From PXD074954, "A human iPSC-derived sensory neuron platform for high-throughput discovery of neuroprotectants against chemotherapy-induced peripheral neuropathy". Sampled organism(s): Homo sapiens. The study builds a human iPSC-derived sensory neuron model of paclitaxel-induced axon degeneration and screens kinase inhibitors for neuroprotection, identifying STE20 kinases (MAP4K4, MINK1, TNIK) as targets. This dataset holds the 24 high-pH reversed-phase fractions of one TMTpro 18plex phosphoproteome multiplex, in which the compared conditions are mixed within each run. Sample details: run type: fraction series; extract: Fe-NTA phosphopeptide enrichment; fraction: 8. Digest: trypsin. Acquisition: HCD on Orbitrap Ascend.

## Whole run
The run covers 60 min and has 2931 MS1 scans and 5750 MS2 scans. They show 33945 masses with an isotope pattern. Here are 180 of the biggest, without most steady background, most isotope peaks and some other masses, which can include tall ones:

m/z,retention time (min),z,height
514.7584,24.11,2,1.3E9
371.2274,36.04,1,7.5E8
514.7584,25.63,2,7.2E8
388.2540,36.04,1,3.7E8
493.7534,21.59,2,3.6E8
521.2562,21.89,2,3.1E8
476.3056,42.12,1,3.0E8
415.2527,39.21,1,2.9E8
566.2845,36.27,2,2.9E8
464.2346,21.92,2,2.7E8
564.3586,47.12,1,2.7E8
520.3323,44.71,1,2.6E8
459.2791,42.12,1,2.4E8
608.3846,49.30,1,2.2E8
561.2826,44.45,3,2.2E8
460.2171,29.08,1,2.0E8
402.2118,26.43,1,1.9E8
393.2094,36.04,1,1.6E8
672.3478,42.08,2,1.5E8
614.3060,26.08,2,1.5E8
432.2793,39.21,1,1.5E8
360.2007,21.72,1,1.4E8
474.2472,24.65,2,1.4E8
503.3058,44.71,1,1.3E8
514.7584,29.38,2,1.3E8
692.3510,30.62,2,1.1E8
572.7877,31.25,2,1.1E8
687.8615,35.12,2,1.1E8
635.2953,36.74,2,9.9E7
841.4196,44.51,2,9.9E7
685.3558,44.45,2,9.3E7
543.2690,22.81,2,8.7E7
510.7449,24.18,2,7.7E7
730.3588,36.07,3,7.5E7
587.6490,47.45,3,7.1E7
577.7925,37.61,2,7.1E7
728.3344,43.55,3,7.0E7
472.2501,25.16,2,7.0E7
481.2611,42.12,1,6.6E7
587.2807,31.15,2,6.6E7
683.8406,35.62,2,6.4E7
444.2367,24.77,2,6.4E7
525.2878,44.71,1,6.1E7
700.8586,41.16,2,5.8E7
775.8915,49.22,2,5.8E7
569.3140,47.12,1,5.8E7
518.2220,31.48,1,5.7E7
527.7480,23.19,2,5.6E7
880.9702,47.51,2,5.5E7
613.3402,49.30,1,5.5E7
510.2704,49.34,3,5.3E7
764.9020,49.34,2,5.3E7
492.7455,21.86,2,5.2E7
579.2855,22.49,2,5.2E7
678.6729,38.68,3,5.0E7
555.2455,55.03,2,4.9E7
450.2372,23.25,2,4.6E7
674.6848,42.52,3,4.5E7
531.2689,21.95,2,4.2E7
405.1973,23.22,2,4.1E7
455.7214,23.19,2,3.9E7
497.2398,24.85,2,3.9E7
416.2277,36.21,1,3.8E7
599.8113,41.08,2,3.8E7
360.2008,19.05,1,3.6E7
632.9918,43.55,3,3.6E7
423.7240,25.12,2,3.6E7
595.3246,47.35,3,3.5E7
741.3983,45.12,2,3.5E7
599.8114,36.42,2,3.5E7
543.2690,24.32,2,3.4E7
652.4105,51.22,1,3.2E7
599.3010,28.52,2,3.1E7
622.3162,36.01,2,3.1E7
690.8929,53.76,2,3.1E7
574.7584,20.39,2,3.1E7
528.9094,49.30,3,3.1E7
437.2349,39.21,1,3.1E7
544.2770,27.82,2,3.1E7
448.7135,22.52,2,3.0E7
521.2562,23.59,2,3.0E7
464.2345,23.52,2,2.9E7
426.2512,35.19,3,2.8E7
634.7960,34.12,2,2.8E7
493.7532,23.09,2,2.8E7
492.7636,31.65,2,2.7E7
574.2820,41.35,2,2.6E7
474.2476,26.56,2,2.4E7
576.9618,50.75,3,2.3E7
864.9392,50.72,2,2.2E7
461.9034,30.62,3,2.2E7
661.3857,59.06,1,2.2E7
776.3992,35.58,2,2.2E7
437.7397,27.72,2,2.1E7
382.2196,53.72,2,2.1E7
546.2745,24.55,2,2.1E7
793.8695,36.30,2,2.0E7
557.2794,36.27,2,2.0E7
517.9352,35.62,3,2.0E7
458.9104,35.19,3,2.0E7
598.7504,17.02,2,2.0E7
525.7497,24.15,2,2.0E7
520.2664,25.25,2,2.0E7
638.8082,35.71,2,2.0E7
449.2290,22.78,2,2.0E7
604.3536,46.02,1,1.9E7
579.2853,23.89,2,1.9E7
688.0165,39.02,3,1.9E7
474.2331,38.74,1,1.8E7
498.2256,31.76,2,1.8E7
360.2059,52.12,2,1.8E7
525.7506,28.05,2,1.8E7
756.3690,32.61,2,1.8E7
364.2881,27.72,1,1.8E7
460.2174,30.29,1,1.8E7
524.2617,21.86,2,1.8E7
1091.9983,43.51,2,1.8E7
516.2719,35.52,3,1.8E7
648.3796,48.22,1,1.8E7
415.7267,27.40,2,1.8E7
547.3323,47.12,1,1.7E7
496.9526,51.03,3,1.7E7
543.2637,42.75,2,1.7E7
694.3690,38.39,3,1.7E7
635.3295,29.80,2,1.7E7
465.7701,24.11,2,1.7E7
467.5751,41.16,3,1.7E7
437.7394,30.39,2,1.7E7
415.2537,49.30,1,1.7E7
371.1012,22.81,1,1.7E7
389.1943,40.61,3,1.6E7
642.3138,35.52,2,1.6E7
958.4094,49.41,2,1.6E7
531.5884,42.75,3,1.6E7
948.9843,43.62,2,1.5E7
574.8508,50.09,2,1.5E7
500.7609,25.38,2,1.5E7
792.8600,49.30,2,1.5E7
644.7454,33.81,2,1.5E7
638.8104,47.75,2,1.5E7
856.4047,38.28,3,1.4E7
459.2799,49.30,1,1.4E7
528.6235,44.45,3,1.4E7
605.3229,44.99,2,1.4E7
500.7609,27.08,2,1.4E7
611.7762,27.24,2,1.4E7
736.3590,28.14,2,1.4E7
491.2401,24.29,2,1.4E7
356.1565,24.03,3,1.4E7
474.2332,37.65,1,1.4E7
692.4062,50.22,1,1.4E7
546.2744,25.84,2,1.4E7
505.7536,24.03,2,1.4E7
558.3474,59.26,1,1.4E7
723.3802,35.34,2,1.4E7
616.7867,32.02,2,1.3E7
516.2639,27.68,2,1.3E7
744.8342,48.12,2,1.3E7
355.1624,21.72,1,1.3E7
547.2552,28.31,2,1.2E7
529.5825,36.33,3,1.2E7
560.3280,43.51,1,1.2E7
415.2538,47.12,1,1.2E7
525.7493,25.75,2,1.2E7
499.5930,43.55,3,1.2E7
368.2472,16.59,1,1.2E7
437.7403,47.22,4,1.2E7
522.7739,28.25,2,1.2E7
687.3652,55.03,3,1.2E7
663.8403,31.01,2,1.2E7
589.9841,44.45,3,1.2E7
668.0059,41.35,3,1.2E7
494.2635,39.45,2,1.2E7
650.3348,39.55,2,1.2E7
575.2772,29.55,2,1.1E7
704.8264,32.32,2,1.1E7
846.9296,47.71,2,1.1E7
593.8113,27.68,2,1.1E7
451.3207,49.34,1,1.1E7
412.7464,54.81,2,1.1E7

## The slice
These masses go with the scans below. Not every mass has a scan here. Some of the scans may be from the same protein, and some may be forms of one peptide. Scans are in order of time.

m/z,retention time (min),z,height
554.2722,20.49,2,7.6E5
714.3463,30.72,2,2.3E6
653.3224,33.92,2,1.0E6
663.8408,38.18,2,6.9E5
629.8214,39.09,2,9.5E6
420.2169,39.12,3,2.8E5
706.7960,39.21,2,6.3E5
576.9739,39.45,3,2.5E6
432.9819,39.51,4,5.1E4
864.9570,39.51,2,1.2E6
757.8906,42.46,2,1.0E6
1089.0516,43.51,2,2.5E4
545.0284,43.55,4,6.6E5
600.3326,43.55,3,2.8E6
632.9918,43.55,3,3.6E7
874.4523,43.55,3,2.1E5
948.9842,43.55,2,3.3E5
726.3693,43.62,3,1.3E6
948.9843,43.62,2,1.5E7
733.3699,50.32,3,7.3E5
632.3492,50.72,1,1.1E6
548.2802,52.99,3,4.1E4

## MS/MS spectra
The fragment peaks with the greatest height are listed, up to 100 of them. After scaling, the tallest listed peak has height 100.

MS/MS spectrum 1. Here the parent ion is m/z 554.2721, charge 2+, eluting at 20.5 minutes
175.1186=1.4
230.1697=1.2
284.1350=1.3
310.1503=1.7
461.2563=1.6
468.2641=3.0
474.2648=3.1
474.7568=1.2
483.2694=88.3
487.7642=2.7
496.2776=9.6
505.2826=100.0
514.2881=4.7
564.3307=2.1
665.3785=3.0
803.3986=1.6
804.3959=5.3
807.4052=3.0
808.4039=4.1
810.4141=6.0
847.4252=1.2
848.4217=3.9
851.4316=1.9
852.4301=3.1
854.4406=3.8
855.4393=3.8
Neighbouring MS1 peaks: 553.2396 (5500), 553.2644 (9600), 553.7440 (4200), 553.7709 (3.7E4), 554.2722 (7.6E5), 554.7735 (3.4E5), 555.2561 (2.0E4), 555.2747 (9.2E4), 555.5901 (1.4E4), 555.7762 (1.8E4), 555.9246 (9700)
Rank 1: [+304.2071]-TSATTS[+79.9663]R, probability 0.55; alternatively [+304.2071]-TSATT[+79.9663]SR, probability 0.40
The doubt is over which residue is modified.
Peak assignments for the first candidate: precursor-H3PO4^2+ = 505.2826, b4 = 665.3785, b3 = 564.3307, y1 = 175.1186

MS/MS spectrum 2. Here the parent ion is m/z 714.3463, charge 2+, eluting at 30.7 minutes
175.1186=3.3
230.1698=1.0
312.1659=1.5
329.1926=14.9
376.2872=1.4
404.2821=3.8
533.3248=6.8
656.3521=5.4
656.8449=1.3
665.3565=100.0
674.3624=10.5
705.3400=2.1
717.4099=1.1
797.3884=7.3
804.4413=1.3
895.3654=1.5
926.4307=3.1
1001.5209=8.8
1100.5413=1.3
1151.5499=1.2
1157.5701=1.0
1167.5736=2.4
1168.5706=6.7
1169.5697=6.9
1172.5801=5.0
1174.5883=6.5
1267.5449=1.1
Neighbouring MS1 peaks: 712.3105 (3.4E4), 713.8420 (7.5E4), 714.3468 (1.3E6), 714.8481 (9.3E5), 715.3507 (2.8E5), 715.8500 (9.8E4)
Rank 1: [+304.2071]-VEPSSQS[+79.9663]PGR, probability 0.99
Peak assignments: precursor-H3PO4^2+ = 665.3565, y3 = 329.1926, b7-H3PO4 = 1001.5209, y8-H3PO4 = 797.3884, b2 = 533.3248, b1 = 404.2821, y1 = 175.1186, y9-H3PO4 = 926.4307, precursor-H2O^2+ = 705.3400, y8 = 895.3654, y3-NH3 = 312.1659, a1 = 376.2872, b5 = 804.4413, b4 = 717.4099

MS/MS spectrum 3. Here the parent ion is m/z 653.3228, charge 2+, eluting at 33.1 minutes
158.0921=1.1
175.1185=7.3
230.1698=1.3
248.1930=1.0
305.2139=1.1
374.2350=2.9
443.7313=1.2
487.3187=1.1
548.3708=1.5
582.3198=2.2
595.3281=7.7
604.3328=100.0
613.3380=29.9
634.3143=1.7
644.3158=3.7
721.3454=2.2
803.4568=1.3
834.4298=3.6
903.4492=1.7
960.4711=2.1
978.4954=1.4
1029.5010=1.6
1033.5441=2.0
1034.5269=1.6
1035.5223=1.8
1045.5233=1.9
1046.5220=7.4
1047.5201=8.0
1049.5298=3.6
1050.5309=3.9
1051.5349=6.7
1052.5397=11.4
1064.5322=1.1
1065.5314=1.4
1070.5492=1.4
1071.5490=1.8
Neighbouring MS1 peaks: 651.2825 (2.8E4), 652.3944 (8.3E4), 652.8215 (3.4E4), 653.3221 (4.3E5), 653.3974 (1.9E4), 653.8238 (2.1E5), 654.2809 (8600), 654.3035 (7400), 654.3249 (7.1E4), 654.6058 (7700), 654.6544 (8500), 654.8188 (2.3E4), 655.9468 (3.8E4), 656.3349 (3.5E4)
Rank 1: [+304.2071]-S[+79.9663]LSGTATER, probability 0.99
Peak assignments: precursor-H3PO4^2+ = 604.3328, y1 = 175.1185, precursor-H2O^2+ = 644.3158, y8 = 834.4298, y7 = 721.3454, b8-H3PO4 = 1033.5441, y6 = 634.3143, b6-H3PO4 = 803.4568, tag ion = 305.2139, y1-NH3 = 158.0921, b2-H3PO4 = 487.3187

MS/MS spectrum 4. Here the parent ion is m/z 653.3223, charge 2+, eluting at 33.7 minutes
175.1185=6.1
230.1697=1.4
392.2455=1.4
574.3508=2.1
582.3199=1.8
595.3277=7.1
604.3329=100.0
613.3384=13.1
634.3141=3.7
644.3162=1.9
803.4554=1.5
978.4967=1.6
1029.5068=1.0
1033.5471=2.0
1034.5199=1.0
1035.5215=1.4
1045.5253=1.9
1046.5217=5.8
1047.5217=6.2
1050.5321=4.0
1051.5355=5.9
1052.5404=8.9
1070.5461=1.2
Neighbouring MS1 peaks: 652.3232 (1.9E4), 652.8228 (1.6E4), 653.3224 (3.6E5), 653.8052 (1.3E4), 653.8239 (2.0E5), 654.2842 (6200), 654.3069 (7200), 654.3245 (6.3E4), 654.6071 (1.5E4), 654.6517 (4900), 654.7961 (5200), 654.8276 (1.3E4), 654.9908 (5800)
Rank 1: [+304.2071]-SLS[+79.9663]GTATER, probability 0.95
Peak assignments: precursor-H3PO4^2+ = 604.3329, y1 = 175.1185, y6 = 634.3141, b3-H3PO4 = 574.3508, b8-H3PO4 = 1033.5471, precursor-H2O^2+ = 644.3162, b6-H3PO4 = 803.4554, b1 = 392.2455

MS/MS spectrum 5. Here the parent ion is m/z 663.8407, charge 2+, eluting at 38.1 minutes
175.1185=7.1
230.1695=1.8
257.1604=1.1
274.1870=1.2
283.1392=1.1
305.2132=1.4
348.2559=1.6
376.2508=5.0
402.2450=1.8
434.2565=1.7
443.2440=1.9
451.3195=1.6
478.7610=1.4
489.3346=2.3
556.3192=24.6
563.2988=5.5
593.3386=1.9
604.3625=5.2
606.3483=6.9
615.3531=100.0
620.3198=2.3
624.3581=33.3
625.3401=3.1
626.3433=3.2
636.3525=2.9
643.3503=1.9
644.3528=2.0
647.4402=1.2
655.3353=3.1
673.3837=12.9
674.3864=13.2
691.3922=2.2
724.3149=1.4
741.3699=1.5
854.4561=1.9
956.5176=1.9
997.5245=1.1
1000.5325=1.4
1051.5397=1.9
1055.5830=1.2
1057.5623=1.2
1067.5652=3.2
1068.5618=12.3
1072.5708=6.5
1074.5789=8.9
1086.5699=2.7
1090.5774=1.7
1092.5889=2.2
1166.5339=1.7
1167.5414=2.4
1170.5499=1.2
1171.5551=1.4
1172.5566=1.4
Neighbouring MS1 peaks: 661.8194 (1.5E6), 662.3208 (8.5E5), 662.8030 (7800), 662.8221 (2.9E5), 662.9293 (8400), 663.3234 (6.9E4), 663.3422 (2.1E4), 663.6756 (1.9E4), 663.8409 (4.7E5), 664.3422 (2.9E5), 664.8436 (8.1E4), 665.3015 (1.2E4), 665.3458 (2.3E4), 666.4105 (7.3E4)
Rank 1: [+304.2071]-AIDS[+79.9663]PGGAVR, probability 0.99
Peak assignments: y6 = 556.3192, b4-H3PO4 = 673.3837, y1 = 175.1185, b3 = 604.3625, b1 = 376.2508, y7-H3PO4 = 625.3401, b2 = 489.3346, y4 = 402.2450, a1 = 348.2559, tag ion = 305.2132, y2 = 274.1870, PGGA internal = 283.1392, y2-NH3 = 257.1604

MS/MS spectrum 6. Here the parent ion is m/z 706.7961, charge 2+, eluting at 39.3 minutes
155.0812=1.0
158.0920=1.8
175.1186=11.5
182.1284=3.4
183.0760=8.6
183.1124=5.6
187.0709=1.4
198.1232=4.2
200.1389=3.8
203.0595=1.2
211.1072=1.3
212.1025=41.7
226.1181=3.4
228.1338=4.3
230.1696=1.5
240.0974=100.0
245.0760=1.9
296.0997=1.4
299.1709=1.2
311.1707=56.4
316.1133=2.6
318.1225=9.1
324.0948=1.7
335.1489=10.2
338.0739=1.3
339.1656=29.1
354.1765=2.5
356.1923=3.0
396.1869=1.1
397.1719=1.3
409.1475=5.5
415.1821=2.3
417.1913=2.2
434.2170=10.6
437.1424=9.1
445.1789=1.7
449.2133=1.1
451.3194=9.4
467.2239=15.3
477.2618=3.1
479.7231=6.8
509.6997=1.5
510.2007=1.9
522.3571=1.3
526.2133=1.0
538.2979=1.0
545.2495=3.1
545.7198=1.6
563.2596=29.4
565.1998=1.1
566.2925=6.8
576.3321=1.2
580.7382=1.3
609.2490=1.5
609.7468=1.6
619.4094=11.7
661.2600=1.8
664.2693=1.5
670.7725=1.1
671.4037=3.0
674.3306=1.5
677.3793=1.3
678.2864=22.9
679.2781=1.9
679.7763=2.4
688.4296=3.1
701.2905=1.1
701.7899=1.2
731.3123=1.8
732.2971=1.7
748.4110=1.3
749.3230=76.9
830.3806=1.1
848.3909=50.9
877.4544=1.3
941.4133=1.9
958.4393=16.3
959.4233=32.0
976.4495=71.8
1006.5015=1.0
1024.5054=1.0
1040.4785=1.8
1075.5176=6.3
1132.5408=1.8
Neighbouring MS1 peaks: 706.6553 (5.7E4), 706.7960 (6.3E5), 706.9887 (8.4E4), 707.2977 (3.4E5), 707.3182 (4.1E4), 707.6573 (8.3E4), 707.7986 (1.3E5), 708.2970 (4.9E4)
Rank 1: [+42.0106]-AS[+79.9663]GVQVADEVC[+57.0215]R, probability 0.99
Peak assignments: b3-H3PO4 = 240.0974, y6 = 749.3230, y8 = 976.4495, y7 = 848.3909, y8-NH3 = 959.4233, y4 = 563.2596, b4-H3PO4 = 339.1656, y5 = 678.2864, y8-H2O = 958.4393, b5-H3PO4 = 467.2239, y1 = 175.1186, y3 = 434.2170, y2 = 335.1489, b4 = 437.1424, y2-NH3 = 318.1225, b2-H3PO4 = 183.0760, y8-H2O^2+ = 479.7231, b6-H3PO4 = 566.2925, y9 = 1075.5176, a4 = 409.1475, VQ internal = 228.1338, VQ-CO internal = 200.1389, y4-H2O = 545.2495, ADE internal = 316.1133, VADE internal = 415.1821, y3-NH3 = 417.1913, DE internal = 245.0760, y1-NH3 = 158.0920, y6-H2O = 731.3123, y5-NH3 = 661.2600, y10 = 1132.5408, y6-NH3 = 732.2971, S[+79.9663]GV internal = 324.0948, b6 = 664.2693, AD internal = 187.0709, b3 = 338.0739, QVA internal = 299.1709, y7-H2O = 830.3806, b5 = 565.1998

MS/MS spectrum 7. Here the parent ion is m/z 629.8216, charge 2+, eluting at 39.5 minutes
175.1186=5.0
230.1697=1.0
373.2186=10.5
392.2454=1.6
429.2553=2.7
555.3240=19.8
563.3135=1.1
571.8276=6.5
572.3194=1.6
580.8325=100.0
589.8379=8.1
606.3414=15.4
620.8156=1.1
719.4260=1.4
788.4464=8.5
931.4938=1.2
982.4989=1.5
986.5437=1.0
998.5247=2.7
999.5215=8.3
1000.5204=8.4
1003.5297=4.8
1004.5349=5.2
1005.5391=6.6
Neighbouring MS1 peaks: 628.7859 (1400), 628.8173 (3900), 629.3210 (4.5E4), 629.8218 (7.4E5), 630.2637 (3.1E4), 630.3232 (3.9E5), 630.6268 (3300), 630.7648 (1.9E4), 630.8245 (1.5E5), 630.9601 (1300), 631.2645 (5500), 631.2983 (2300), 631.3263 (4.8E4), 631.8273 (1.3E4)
Rank 1: [+304.2071]-SVDIS[+79.9663]PTR, probability 0.99
Peak assignments: precursor-H3PO4^2+ = 580.8325, y5-H3PO4 = 555.3240, b3 = 606.3414, y3 = 373.2186, b5-H3PO4 = 788.4464, y1 = 175.1186, b1 = 392.2454, b4 = 719.4260, precursor-H2O^2+ = 620.8156, b7-H3PO4 = 986.5437

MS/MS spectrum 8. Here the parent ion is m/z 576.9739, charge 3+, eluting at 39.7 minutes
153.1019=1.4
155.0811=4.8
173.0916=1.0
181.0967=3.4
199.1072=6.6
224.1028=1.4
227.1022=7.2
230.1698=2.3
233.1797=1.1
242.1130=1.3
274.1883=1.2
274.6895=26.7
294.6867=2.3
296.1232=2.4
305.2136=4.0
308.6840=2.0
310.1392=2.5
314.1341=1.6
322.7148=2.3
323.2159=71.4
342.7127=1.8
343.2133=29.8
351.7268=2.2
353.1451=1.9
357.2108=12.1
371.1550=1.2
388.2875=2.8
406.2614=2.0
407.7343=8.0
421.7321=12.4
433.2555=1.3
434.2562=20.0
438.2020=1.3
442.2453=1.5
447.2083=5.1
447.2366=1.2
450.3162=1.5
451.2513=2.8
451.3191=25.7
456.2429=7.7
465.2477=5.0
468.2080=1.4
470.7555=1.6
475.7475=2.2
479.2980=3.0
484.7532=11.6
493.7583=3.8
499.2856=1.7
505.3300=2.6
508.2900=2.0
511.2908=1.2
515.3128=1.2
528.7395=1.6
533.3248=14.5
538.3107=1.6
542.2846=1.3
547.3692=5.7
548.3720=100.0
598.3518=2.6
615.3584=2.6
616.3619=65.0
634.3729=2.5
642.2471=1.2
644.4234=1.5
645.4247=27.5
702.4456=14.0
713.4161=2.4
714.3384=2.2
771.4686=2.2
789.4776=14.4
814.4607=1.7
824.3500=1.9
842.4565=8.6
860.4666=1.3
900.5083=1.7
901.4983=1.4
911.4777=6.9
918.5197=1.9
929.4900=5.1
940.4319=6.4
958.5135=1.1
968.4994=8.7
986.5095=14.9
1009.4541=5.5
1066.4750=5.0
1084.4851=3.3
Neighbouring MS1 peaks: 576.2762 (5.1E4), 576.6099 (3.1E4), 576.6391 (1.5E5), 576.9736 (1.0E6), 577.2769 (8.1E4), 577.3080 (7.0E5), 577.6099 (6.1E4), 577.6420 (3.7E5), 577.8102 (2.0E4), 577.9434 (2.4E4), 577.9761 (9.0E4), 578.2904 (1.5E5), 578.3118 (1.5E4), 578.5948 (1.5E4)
Rank 1: [+304.2071]-EVT[+79.9663]PESGPPK[+304.2071], probability 0.99
Peak assignments: y2 = 548.3720, y3^2+ = 323.2159, b3-H3PO4 = 616.3619, y4-NH3^2+ = 343.2133, y3 = 645.4247, y2^2+ = 274.6895, y1 = 451.3191, b1 = 434.2562, b7-H3PO4 = 986.5095, b2 = 533.3248, y5 = 789.4776, y4 = 702.4456, b5-H3PO4 = 842.4565, PE internal = 227.1022, PE-CO internal = 199.1072, b5 = 940.4319, b6-H2O = 1009.4541, b6-H3PO4 = 929.4900, b7-H2O = 1066.4750, GP internal = 155.0811, tag ion = 305.2136, b7 = 1084.4851, y6-NH3^2+ = 451.2513, a2 = 505.3300, PES-H2O internal = 296.1232, b4-H3PO4 = 713.4161, y4^2+ = 351.7268, b3 = 714.3384, y5-H2O = 771.4686, a1 = 406.2614, y7^2+ = 508.2900, y6 = 918.5197, y6-H2O = 900.5083, y7-H2O^2+ = 499.2856, PES internal = 314.1341, y6-NH3 = 901.4983, PESGP internal = 468.2080, SGP-H2O internal = 224.1028, SGP internal = 242.1130, PESG internal = 371.1550, b2-H2O = 515.3128

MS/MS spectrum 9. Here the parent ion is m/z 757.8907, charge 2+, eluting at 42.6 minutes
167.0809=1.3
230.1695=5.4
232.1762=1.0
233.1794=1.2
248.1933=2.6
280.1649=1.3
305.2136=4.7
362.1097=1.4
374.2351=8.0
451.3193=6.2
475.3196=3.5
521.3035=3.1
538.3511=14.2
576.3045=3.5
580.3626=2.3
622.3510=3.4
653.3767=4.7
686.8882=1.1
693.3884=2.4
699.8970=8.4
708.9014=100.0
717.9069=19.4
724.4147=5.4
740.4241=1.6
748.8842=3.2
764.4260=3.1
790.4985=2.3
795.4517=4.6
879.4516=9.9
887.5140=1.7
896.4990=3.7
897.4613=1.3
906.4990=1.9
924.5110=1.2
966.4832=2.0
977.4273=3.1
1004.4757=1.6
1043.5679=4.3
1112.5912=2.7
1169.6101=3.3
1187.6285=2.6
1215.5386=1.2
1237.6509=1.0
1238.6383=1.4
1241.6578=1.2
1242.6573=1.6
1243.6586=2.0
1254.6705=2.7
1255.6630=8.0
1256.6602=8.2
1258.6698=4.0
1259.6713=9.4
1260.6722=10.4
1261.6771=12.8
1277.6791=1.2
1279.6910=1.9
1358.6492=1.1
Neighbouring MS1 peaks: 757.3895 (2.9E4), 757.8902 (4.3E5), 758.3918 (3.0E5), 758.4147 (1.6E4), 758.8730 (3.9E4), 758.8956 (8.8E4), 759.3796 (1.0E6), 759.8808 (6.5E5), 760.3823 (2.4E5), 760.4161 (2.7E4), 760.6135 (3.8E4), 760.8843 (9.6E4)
Rank 1: [+304.2071]-S[+79.9663]FTAADSK[+304.2071], probability 0.99
Peak assignments: precursor-H3PO4^2+ = 708.9014, y2 = 538.3511, b6-H3PO4 = 879.4516, y1 = 451.3193, y4 = 724.4147, y3 = 653.3767, tag ion = 305.2136, y5 = 795.4517, y7 = 1043.5679, y6 = 896.4990, b3-H3PO4 = 622.3510, precursor-H2O^2+ = 748.8842, b6 = 977.4273, b5-H3PO4 = 764.4260, b2-H3PO4 = 521.3035, b4-H3PO4 = 693.3884, b7-H3PO4 = 966.4832

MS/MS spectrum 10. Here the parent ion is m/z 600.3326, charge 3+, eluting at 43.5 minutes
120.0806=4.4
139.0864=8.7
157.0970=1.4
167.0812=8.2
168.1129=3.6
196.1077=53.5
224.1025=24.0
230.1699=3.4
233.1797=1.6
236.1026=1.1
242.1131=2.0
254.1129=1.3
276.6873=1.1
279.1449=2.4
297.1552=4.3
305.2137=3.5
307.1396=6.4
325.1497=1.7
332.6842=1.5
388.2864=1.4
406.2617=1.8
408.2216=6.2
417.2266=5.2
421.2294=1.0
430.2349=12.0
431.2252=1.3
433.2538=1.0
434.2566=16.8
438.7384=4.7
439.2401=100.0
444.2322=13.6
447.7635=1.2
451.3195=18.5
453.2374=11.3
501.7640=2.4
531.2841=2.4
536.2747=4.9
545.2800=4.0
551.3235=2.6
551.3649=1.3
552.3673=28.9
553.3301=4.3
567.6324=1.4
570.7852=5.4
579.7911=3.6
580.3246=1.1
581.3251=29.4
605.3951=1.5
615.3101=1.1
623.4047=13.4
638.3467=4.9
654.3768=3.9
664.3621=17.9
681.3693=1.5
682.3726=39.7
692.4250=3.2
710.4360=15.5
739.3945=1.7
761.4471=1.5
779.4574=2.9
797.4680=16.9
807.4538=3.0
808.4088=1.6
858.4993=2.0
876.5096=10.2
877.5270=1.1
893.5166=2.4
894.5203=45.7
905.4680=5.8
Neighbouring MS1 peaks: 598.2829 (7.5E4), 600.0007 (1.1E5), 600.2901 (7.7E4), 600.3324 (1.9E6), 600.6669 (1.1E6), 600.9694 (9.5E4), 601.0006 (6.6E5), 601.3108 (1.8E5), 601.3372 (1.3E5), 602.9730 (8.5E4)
Rank 1: [+304.2071]-EFTGS[-18.0106]PPSSATK[+304.2071], probability 0.85
Peak assignments: y6 = 894.5203, b3 = 682.3726, b2 = 581.3251, y2 = 552.3673, GS[-18.0106]P internal = 224.1025, y1 = 451.3195, b3-H2O = 664.3621, y5 = 797.4680, b1 = 434.2566, y4 = 710.4360, y3 = 623.4047, y6-H2O = 876.5096, S[-18.0106]P-CO internal = 139.0864, S[-18.0106]P internal = 167.0812, b6 = 905.4680, imm F = 120.0806, a2 = 553.3301, a3 = 654.3768, tag ion = 305.2137, y4-H2O = 692.4250, y5-H2O = 779.4574, a1 = 406.2617, TGS[-18.0106]P internal = 325.1497, b4 = 739.3945, b5 = 808.4088, y3-H2O = 605.3951, y6^2+ = 447.7635, y2^2+ = 276.6873

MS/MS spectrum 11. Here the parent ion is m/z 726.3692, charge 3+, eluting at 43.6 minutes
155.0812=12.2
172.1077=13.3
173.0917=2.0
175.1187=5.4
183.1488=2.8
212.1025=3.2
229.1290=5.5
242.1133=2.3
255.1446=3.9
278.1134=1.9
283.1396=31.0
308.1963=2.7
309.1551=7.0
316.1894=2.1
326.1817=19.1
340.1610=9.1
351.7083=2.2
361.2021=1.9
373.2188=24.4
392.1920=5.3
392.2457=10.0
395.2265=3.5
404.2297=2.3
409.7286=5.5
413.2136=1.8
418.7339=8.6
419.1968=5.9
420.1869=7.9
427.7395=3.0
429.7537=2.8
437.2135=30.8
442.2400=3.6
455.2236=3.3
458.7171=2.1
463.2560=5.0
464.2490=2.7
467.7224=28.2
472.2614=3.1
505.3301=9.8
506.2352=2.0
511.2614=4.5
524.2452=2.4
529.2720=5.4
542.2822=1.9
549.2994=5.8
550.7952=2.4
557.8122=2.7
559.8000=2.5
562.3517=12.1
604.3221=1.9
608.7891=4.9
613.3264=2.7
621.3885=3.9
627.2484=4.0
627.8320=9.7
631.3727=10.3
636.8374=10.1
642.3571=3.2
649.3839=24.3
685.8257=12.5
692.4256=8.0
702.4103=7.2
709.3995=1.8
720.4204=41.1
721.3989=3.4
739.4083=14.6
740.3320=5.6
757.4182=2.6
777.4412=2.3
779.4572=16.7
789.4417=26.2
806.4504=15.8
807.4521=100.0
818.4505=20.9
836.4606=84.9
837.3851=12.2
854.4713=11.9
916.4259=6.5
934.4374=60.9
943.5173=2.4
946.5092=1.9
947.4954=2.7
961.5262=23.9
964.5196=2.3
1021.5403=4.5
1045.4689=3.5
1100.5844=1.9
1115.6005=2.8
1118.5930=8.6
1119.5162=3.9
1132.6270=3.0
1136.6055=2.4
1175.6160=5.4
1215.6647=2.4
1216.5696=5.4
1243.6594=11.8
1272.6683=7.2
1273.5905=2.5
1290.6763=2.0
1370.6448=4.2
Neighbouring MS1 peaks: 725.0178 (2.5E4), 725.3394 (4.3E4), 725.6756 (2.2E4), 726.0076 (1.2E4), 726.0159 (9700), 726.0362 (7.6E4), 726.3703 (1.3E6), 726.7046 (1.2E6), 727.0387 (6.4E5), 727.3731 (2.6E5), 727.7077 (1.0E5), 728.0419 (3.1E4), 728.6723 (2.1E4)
Rank 1: [+304.2071]-SLGSASPGPGQPPLSS[+79.9663]PTR, probability 0.95
Peak assignments: b6 = 807.4521, y8-H3PO4 = 836.4606, y8 = 934.4374, b5 = 720.4204, PGQ internal = 283.1396, PGPGQ internal = 437.2135, y8^2+ = 467.7224, b6-H2O = 789.4417, y3 = 373.2188, b4 = 649.3839, b8 = 961.5262, a6 = 779.4572, y7-H3PO4 = 739.4083, y13^2+ = 685.8257, PG internal = 155.0812, y7 = 837.3851, b3 = 562.3517, b11 = 1243.6594, b4-H2O = 631.3727, y13-H3PO4^2+ = 636.8374, b1 = 392.2457, b2 = 505.3301, GPGQ internal = 340.1610, y11-H3PO4 = 1118.5930, y8-H3PO4^2+ = 418.7339, a5 = 692.4256, y13-H3PO4 = 1272.6683, b5-H2O = 702.4103, PGPG internal = 309.1551, y8-H2O = 916.4259, y7^2+ = 419.1968, y6 = 740.3320, y12-H3PO4 = 1175.6160, y5-H3PO4 = 529.2720, y11 = 1216.5696, y1 = 175.1187, y11^2+ = 608.7891, y10-H3PO4 = 1021.5403, y13 = 1370.6448, y5 = 627.2484, a4 = 621.3885, y10 = 1119.5162, y4-H3PO4 = 442.2400, PPLS internal = 395.2265, y9-NH3 = 1045.4689, GPG internal = 212.1025, y6-H3PO4 = 642.3571, b10 = 1115.6005, PPL internal = 308.1963, y12 = 1273.5905, y11-H3PO4^2+ = 559.8000, b8-H2O = 943.5173, a11 = 1215.6647, SPG internal = 242.1133, y9-H3PO4 = 964.5196, y8-H2O^2+ = 458.7171

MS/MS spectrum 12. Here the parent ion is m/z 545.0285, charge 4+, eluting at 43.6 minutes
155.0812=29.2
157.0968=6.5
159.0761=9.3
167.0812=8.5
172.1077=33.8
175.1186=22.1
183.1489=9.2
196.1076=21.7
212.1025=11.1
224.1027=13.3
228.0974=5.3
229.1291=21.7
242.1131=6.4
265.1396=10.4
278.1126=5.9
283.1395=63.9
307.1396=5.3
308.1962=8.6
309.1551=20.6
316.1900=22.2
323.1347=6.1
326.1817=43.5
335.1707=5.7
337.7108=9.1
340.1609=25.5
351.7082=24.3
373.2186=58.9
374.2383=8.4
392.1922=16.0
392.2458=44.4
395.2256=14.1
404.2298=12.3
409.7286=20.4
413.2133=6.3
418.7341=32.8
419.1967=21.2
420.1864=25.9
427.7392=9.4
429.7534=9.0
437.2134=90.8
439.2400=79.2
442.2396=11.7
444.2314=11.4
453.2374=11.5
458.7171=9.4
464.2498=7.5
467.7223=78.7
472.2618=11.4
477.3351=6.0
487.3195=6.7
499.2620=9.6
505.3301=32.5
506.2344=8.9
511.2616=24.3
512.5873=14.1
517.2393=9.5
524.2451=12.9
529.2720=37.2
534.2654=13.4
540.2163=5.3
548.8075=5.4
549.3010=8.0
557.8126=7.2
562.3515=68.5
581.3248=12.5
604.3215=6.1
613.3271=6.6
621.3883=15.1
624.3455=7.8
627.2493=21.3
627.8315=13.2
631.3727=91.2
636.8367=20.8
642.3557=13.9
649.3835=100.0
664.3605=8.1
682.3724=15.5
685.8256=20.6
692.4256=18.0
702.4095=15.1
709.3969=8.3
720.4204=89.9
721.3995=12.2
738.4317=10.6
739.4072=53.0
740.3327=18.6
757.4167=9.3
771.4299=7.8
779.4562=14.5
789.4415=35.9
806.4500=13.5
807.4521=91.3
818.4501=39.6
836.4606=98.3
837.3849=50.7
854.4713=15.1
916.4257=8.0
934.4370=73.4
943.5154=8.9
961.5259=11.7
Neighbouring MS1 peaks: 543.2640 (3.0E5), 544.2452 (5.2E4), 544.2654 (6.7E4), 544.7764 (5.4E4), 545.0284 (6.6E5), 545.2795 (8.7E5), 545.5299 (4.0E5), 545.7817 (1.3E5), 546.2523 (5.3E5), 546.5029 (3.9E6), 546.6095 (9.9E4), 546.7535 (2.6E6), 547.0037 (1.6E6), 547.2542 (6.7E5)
Same neutral mass as scan 11, at another charge and at about the same time. Recurring here: scan 11's y3, y5, y6, y7, y7^2+, y8, y8^2+ and y13^2+.
Rank 1: [+304.2071]-SLGSASPGPGQPPLSS[+79.9663]PTR, probability 0.98
Peak assignments: b4 = 649.3835, y8-H3PO4 = 836.4606, b6 = 807.4521, b4-H2O = 631.3727, PGPGQ internal = 437.2134, b5 = 720.4204, y8^2+ = 467.7223, y8 = 934.4370, b3 = 562.3515, PGQ internal = 283.1395, y3 = 373.2186, y7-H3PO4 = 739.4072, y7 = 837.3849, b1 = 392.2458, y5-H3PO4 = 529.2720, b6-H2O = 789.4415, y8-H3PO4^2+ = 418.7341, b2 = 505.3301, PG internal = 155.0812, GPGQ internal = 340.1609, y1 = 175.1186, y5 = 627.2493, y7^2+ = 419.1967, y13-H3PO4^2+ = 636.8367, PGPG internal = 309.1551, y13^2+ = 685.8256, y6 = 740.3327, a5 = 692.4256, a4 = 621.3883, b5-H2O = 702.4095, a6 = 779.4562, PPLS internal = 395.2256, y6-H3PO4 = 642.3557, PGPGQP internal = 534.2654, SPG-H2O internal = 224.1027, b8 = 961.5259, y4-H3PO4 = 442.2396, GPG internal = 212.1025, y5-H3PO4^2+ = 265.1396, y8-H2O^2+ = 458.7171, SA internal = 159.0761, b8-H2O = 943.5154, PPL internal = 308.1962, y8-H2O = 916.4257, b2-H2O = 487.3195, SPG internal = 242.1131, a2 = 477.3351, y4 = 540.2163

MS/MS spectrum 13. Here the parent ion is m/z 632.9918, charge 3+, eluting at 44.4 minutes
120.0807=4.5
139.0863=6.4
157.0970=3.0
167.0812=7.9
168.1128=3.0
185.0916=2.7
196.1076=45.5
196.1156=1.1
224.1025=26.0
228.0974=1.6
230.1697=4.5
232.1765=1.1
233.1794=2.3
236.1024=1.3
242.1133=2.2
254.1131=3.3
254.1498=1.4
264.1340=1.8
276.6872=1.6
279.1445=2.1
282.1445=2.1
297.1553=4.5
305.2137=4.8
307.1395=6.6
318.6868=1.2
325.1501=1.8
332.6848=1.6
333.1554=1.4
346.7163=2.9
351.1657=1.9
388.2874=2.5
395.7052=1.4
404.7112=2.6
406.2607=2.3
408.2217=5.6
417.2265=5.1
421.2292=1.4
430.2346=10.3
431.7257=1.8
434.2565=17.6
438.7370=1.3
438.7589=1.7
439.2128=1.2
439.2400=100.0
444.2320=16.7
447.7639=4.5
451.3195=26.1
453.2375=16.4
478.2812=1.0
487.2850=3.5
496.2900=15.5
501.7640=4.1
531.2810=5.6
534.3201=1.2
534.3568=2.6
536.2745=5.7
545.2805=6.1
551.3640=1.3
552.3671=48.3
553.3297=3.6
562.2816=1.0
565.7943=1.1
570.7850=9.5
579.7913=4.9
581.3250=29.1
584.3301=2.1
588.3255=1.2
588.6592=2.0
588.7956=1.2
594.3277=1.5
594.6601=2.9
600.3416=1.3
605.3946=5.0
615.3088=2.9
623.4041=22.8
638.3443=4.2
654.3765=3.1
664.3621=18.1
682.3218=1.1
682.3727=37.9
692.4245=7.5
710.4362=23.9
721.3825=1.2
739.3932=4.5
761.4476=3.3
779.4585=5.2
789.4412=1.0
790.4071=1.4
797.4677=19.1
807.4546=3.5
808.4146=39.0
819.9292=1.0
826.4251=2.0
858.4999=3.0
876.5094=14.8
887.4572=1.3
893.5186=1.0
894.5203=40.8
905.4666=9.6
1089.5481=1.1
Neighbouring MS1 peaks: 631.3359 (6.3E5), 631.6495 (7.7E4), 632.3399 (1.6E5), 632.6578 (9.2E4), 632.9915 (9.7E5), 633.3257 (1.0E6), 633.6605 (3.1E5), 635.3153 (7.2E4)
Against scan 10, this peptide measures about 97.98 Da heavier. Shared peaks include that scan's y1, y2, y2^2+, y3, y4, y5, y6 and y6^2+.
Rank 1: [+304.2071]-EFTGS[+79.9663]PPSSATK[+304.2071], probability 0.99
Peak assignments: y2 = 552.3671, y6 = 894.5203, b5-H3PO4 = 808.4146, b3 = 682.3727, b2 = 581.3250, y1 = 451.3195, y4 = 710.4362, y3 = 623.4041, y5 = 797.4677, b3-H2O = 664.3621, b1 = 434.2565, y7^2+ = 496.2900, y6-H2O = 876.5094, b6-H3PO4 = 905.4666, y8-H2O^2+ = 570.7850, PS-H2O internal = 167.0812, y4-H2O = 692.4245, y5-H2O = 779.4585, y3-H2O = 605.3946, y8^2+ = 579.7913, tag ion = 305.2137, y6^2+ = 447.7639, imm F = 120.0807, b4 = 739.3932, a2 = 553.3297, y7-H2O^2+ = 487.2850, a3 = 654.3765, PS-CO internal = 157.0970, y4-H2O^2+ = 346.7163, PS internal = 185.0916, y2-H2O = 534.3568, a1 = 406.2607, PPS internal = 282.1445, PPS-H2O internal = 264.1340, y6-H2O^2+ = 438.7589, y2^2+ = 276.6872, b4-H2O = 721.3825, b8-H3PO4 = 1089.5481

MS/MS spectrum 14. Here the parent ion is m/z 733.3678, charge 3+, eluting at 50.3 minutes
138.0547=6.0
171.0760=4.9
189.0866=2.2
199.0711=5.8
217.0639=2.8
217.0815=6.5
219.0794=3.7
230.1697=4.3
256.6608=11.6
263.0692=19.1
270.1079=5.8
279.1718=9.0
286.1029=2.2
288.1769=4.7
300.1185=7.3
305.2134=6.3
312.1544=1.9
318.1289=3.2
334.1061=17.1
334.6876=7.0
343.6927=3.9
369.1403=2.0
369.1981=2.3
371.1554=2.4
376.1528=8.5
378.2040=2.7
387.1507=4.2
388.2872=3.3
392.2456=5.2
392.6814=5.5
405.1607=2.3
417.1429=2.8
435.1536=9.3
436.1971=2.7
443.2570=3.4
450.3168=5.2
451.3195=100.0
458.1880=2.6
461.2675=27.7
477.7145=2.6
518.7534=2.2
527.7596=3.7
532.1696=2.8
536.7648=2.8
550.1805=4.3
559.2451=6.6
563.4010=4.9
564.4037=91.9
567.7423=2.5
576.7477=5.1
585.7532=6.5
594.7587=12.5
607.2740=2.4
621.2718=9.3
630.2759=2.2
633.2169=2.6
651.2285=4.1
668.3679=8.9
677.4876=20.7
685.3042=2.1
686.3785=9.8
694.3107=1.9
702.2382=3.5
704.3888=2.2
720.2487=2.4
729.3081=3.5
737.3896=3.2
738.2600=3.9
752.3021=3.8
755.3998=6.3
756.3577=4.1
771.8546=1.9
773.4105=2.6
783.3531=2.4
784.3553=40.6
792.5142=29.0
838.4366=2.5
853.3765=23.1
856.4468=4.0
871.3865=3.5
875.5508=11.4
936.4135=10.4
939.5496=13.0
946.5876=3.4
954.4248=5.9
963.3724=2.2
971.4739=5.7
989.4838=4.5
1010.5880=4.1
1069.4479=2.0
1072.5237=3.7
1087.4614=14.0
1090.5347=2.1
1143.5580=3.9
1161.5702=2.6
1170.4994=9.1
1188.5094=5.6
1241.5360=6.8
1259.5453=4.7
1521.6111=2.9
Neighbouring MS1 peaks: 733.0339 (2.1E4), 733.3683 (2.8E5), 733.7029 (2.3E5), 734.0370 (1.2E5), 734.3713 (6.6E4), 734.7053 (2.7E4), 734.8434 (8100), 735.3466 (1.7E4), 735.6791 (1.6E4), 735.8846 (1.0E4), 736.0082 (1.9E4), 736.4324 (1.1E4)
Rank 1: [+304.2071]-SS[+79.9663]PQSTDTAM[+15.9949]DLLK[+304.2071], probability 0.98
Peak assignments: y1 = 451.3195, y2 = 564.4037, b4 = 784.3553, y4 = 792.5142, b2-H3PO4 = 461.2675, b5-H2O = 853.3765, y3 = 677.4876, M[+15.9949]D internal = 263.0692, AM[+15.9949]D internal = 334.1061, b7 = 1087.4614, y5 = 939.5496, y5-CH4SO = 875.5508, b4-H3PO4 = 686.3785, DTAM[+15.9949] internal = 435.1536, b8-H2O = 1170.4994, M[+15.9949]DL internal = 376.1528, TDT-H2O internal = 300.1185, b9-H2O = 1241.5360, b2 = 559.2451, TD internal = 217.0815, tag ion = 305.2134, b6-H2O = 954.4248, TD-H2O internal = 199.0711, b8 = 1188.5094, b1 = 392.2456, ST-H2O internal = 171.0760, b9 = 1259.5453, b7-H3PO4 = 989.4838, a4 = 756.3577, y6 = 1010.5880, AM[+15.9949] internal = 219.0794, b5 = 871.3865, y6-CH4SO = 946.5876, TDT internal = 318.1289, b11 = 1521.6111, b9-H3PO4 = 1161.5702, b5-H3PO4 = 773.4105, STDT internal = 405.1607, ST internal = 189.0866, PQSTDT internal = 630.2759, b8-H3PO4 = 1090.5347, b7-H2O = 1069.4479

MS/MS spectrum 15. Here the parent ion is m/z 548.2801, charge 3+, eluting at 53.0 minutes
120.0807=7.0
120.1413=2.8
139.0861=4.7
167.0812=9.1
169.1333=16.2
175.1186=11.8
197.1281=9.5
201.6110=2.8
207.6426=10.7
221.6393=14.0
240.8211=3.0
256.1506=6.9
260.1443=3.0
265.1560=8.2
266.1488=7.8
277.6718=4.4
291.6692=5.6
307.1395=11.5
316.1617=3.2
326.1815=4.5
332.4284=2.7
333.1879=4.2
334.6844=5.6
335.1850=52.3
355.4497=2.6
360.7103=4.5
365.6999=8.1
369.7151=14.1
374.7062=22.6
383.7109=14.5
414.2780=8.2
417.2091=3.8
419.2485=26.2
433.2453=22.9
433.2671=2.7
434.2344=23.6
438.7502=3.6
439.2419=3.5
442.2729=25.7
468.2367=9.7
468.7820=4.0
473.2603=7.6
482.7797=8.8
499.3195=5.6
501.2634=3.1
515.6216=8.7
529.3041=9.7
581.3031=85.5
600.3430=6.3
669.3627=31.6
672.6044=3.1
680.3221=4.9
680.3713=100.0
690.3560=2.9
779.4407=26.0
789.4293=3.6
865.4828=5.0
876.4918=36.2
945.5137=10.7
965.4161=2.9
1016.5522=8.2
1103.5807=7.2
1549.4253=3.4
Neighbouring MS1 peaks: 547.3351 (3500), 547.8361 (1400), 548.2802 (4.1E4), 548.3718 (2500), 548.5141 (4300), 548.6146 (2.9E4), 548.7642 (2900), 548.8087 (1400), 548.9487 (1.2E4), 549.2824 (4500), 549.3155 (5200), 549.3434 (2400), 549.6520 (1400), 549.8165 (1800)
Rank 1: [+304.2071]-HSAS[+79.9663]PVVFTSAR, probability 0.99
Peak assignments: y6 = 680.3713, y5 = 581.3031, b4-H3PO4^2+ = 335.1850, y8 = 876.4918, b4-H3PO4 = 669.3627, y7 = 779.4407, b1 = 442.2729, y4 = 434.2344, b6-H3PO4^2+ = 433.2453, PV-CO internal = 169.1333, b5-H3PO4^2+ = 383.7109, b1^2+ = 221.6393, y1 = 175.1186, y9-H3PO4 = 945.5137, b2 = 529.3041, PV internal = 197.1281, b7-H3PO4^2+ = 482.7797, precursor-H3PO4^3+ = 515.6216, y10-H3PO4 = 1016.5522, a1 = 414.2780, b2^2+ = 265.1560, y9-H3PO4^2+ = 473.2603, y11-H3PO4 = 1103.5807, imm F = 120.0807, b2-H2O^2+ = 256.1506, b3 = 600.3430, b3-H2O^2+ = 291.6692, b6-H3PO4 = 865.4828, y3 = 333.1879, y4-NH3 = 417.2091, y8^2+ = 438.7502, y3-NH3 = 316.1617

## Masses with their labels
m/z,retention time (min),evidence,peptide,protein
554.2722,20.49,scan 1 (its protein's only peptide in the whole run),[+304.2071]-TSATTS[+79.9663]R (site uncertain),CBFA2T2 (rests on one peptide)
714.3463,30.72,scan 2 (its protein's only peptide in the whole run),[+304.2071]-VEPSSQS[+79.9663]PGR,ERC1 (rests on one peptide)
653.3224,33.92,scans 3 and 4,[+304.2071]-S[+79.9663]LSGTATER,BLTP1
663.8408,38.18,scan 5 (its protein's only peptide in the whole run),[+304.2071]-AIDS[+79.9663]PGGAVR,PHLPP1 (rests on one peptide)
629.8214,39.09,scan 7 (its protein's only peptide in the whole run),[+304.2071]-SVDIS[+79.9663]PTR,FRMD4A (rests on one peptide)
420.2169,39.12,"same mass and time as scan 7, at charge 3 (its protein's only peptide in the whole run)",[+304.2071]-SVDIS[+79.9663]PTR,FRMD4A (rests on one peptide)
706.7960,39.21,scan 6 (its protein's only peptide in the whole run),[+42.0106]-AS[+79.9663]GVQVADEVC[+57.0215]R,DSTN (rests on one peptide)
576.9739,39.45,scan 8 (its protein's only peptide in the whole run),[+304.2071]-EVT[+79.9663]PESGPPK[+304.2071],NOP2 (rests on one peptide)
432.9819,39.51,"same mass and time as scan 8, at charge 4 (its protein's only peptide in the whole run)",[+304.2071]-EVT[+79.9663]PESGPPK[+304.2071],NOP2 (rests on one peptide)
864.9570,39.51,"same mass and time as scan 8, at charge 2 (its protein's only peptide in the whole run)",[+304.2071]-EVT[+79.9663]PESGPPK[+304.2071],NOP2 (rests on one peptide)
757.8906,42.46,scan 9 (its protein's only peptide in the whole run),[+304.2071]-S[+79.9663]FTAADSK[+304.2071],SLC66A2 (rests on one peptide)
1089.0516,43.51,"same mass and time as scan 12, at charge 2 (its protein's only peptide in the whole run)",[+304.2071]-SLGSASPGPGQPPLSS[+79.9663]PTR,ZDHHC5 (rests on one peptide)
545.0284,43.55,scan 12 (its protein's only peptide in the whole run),[+304.2071]-SLGSASPGPGQPPLSS[+79.9663]PTR,ZDHHC5 (rests on one peptide)
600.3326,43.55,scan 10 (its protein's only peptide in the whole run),[+304.2071]-EFTGS[-18.0106]PPSSATK[+304.2071],TBC1D5 (rests on one peptide)
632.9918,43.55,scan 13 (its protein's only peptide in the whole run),[+304.2071]-EFTGS[+79.9663]PPSSATK[+304.2071],TBC1D5 (rests on one peptide)
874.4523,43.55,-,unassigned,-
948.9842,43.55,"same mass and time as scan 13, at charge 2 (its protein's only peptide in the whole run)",[+304.2071]-EFTGS[+79.9663]PPSSATK[+304.2071],TBC1D5 (rests on one peptide)
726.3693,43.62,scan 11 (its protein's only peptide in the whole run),[+304.2071]-SLGSASPGPGQPPLSS[+79.9663]PTR,ZDHHC5 (rests on one peptide)
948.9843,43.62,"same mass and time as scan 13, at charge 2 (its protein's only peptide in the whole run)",[+304.2071]-EFTGS[+79.9663]PPSSATK[+304.2071],TBC1D5 (rests on one peptide)
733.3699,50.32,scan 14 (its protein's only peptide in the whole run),[+304.2071]-SS[+79.9663]PQSTDTAM[+15.9949]DLLK[+304.2071],HMGXB4 (rests on one peptide)
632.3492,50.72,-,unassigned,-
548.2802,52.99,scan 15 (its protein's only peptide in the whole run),[+304.2071]-HSAS[+79.9663]PVVFTSAR,SIPA1L1 (rests on one peptide)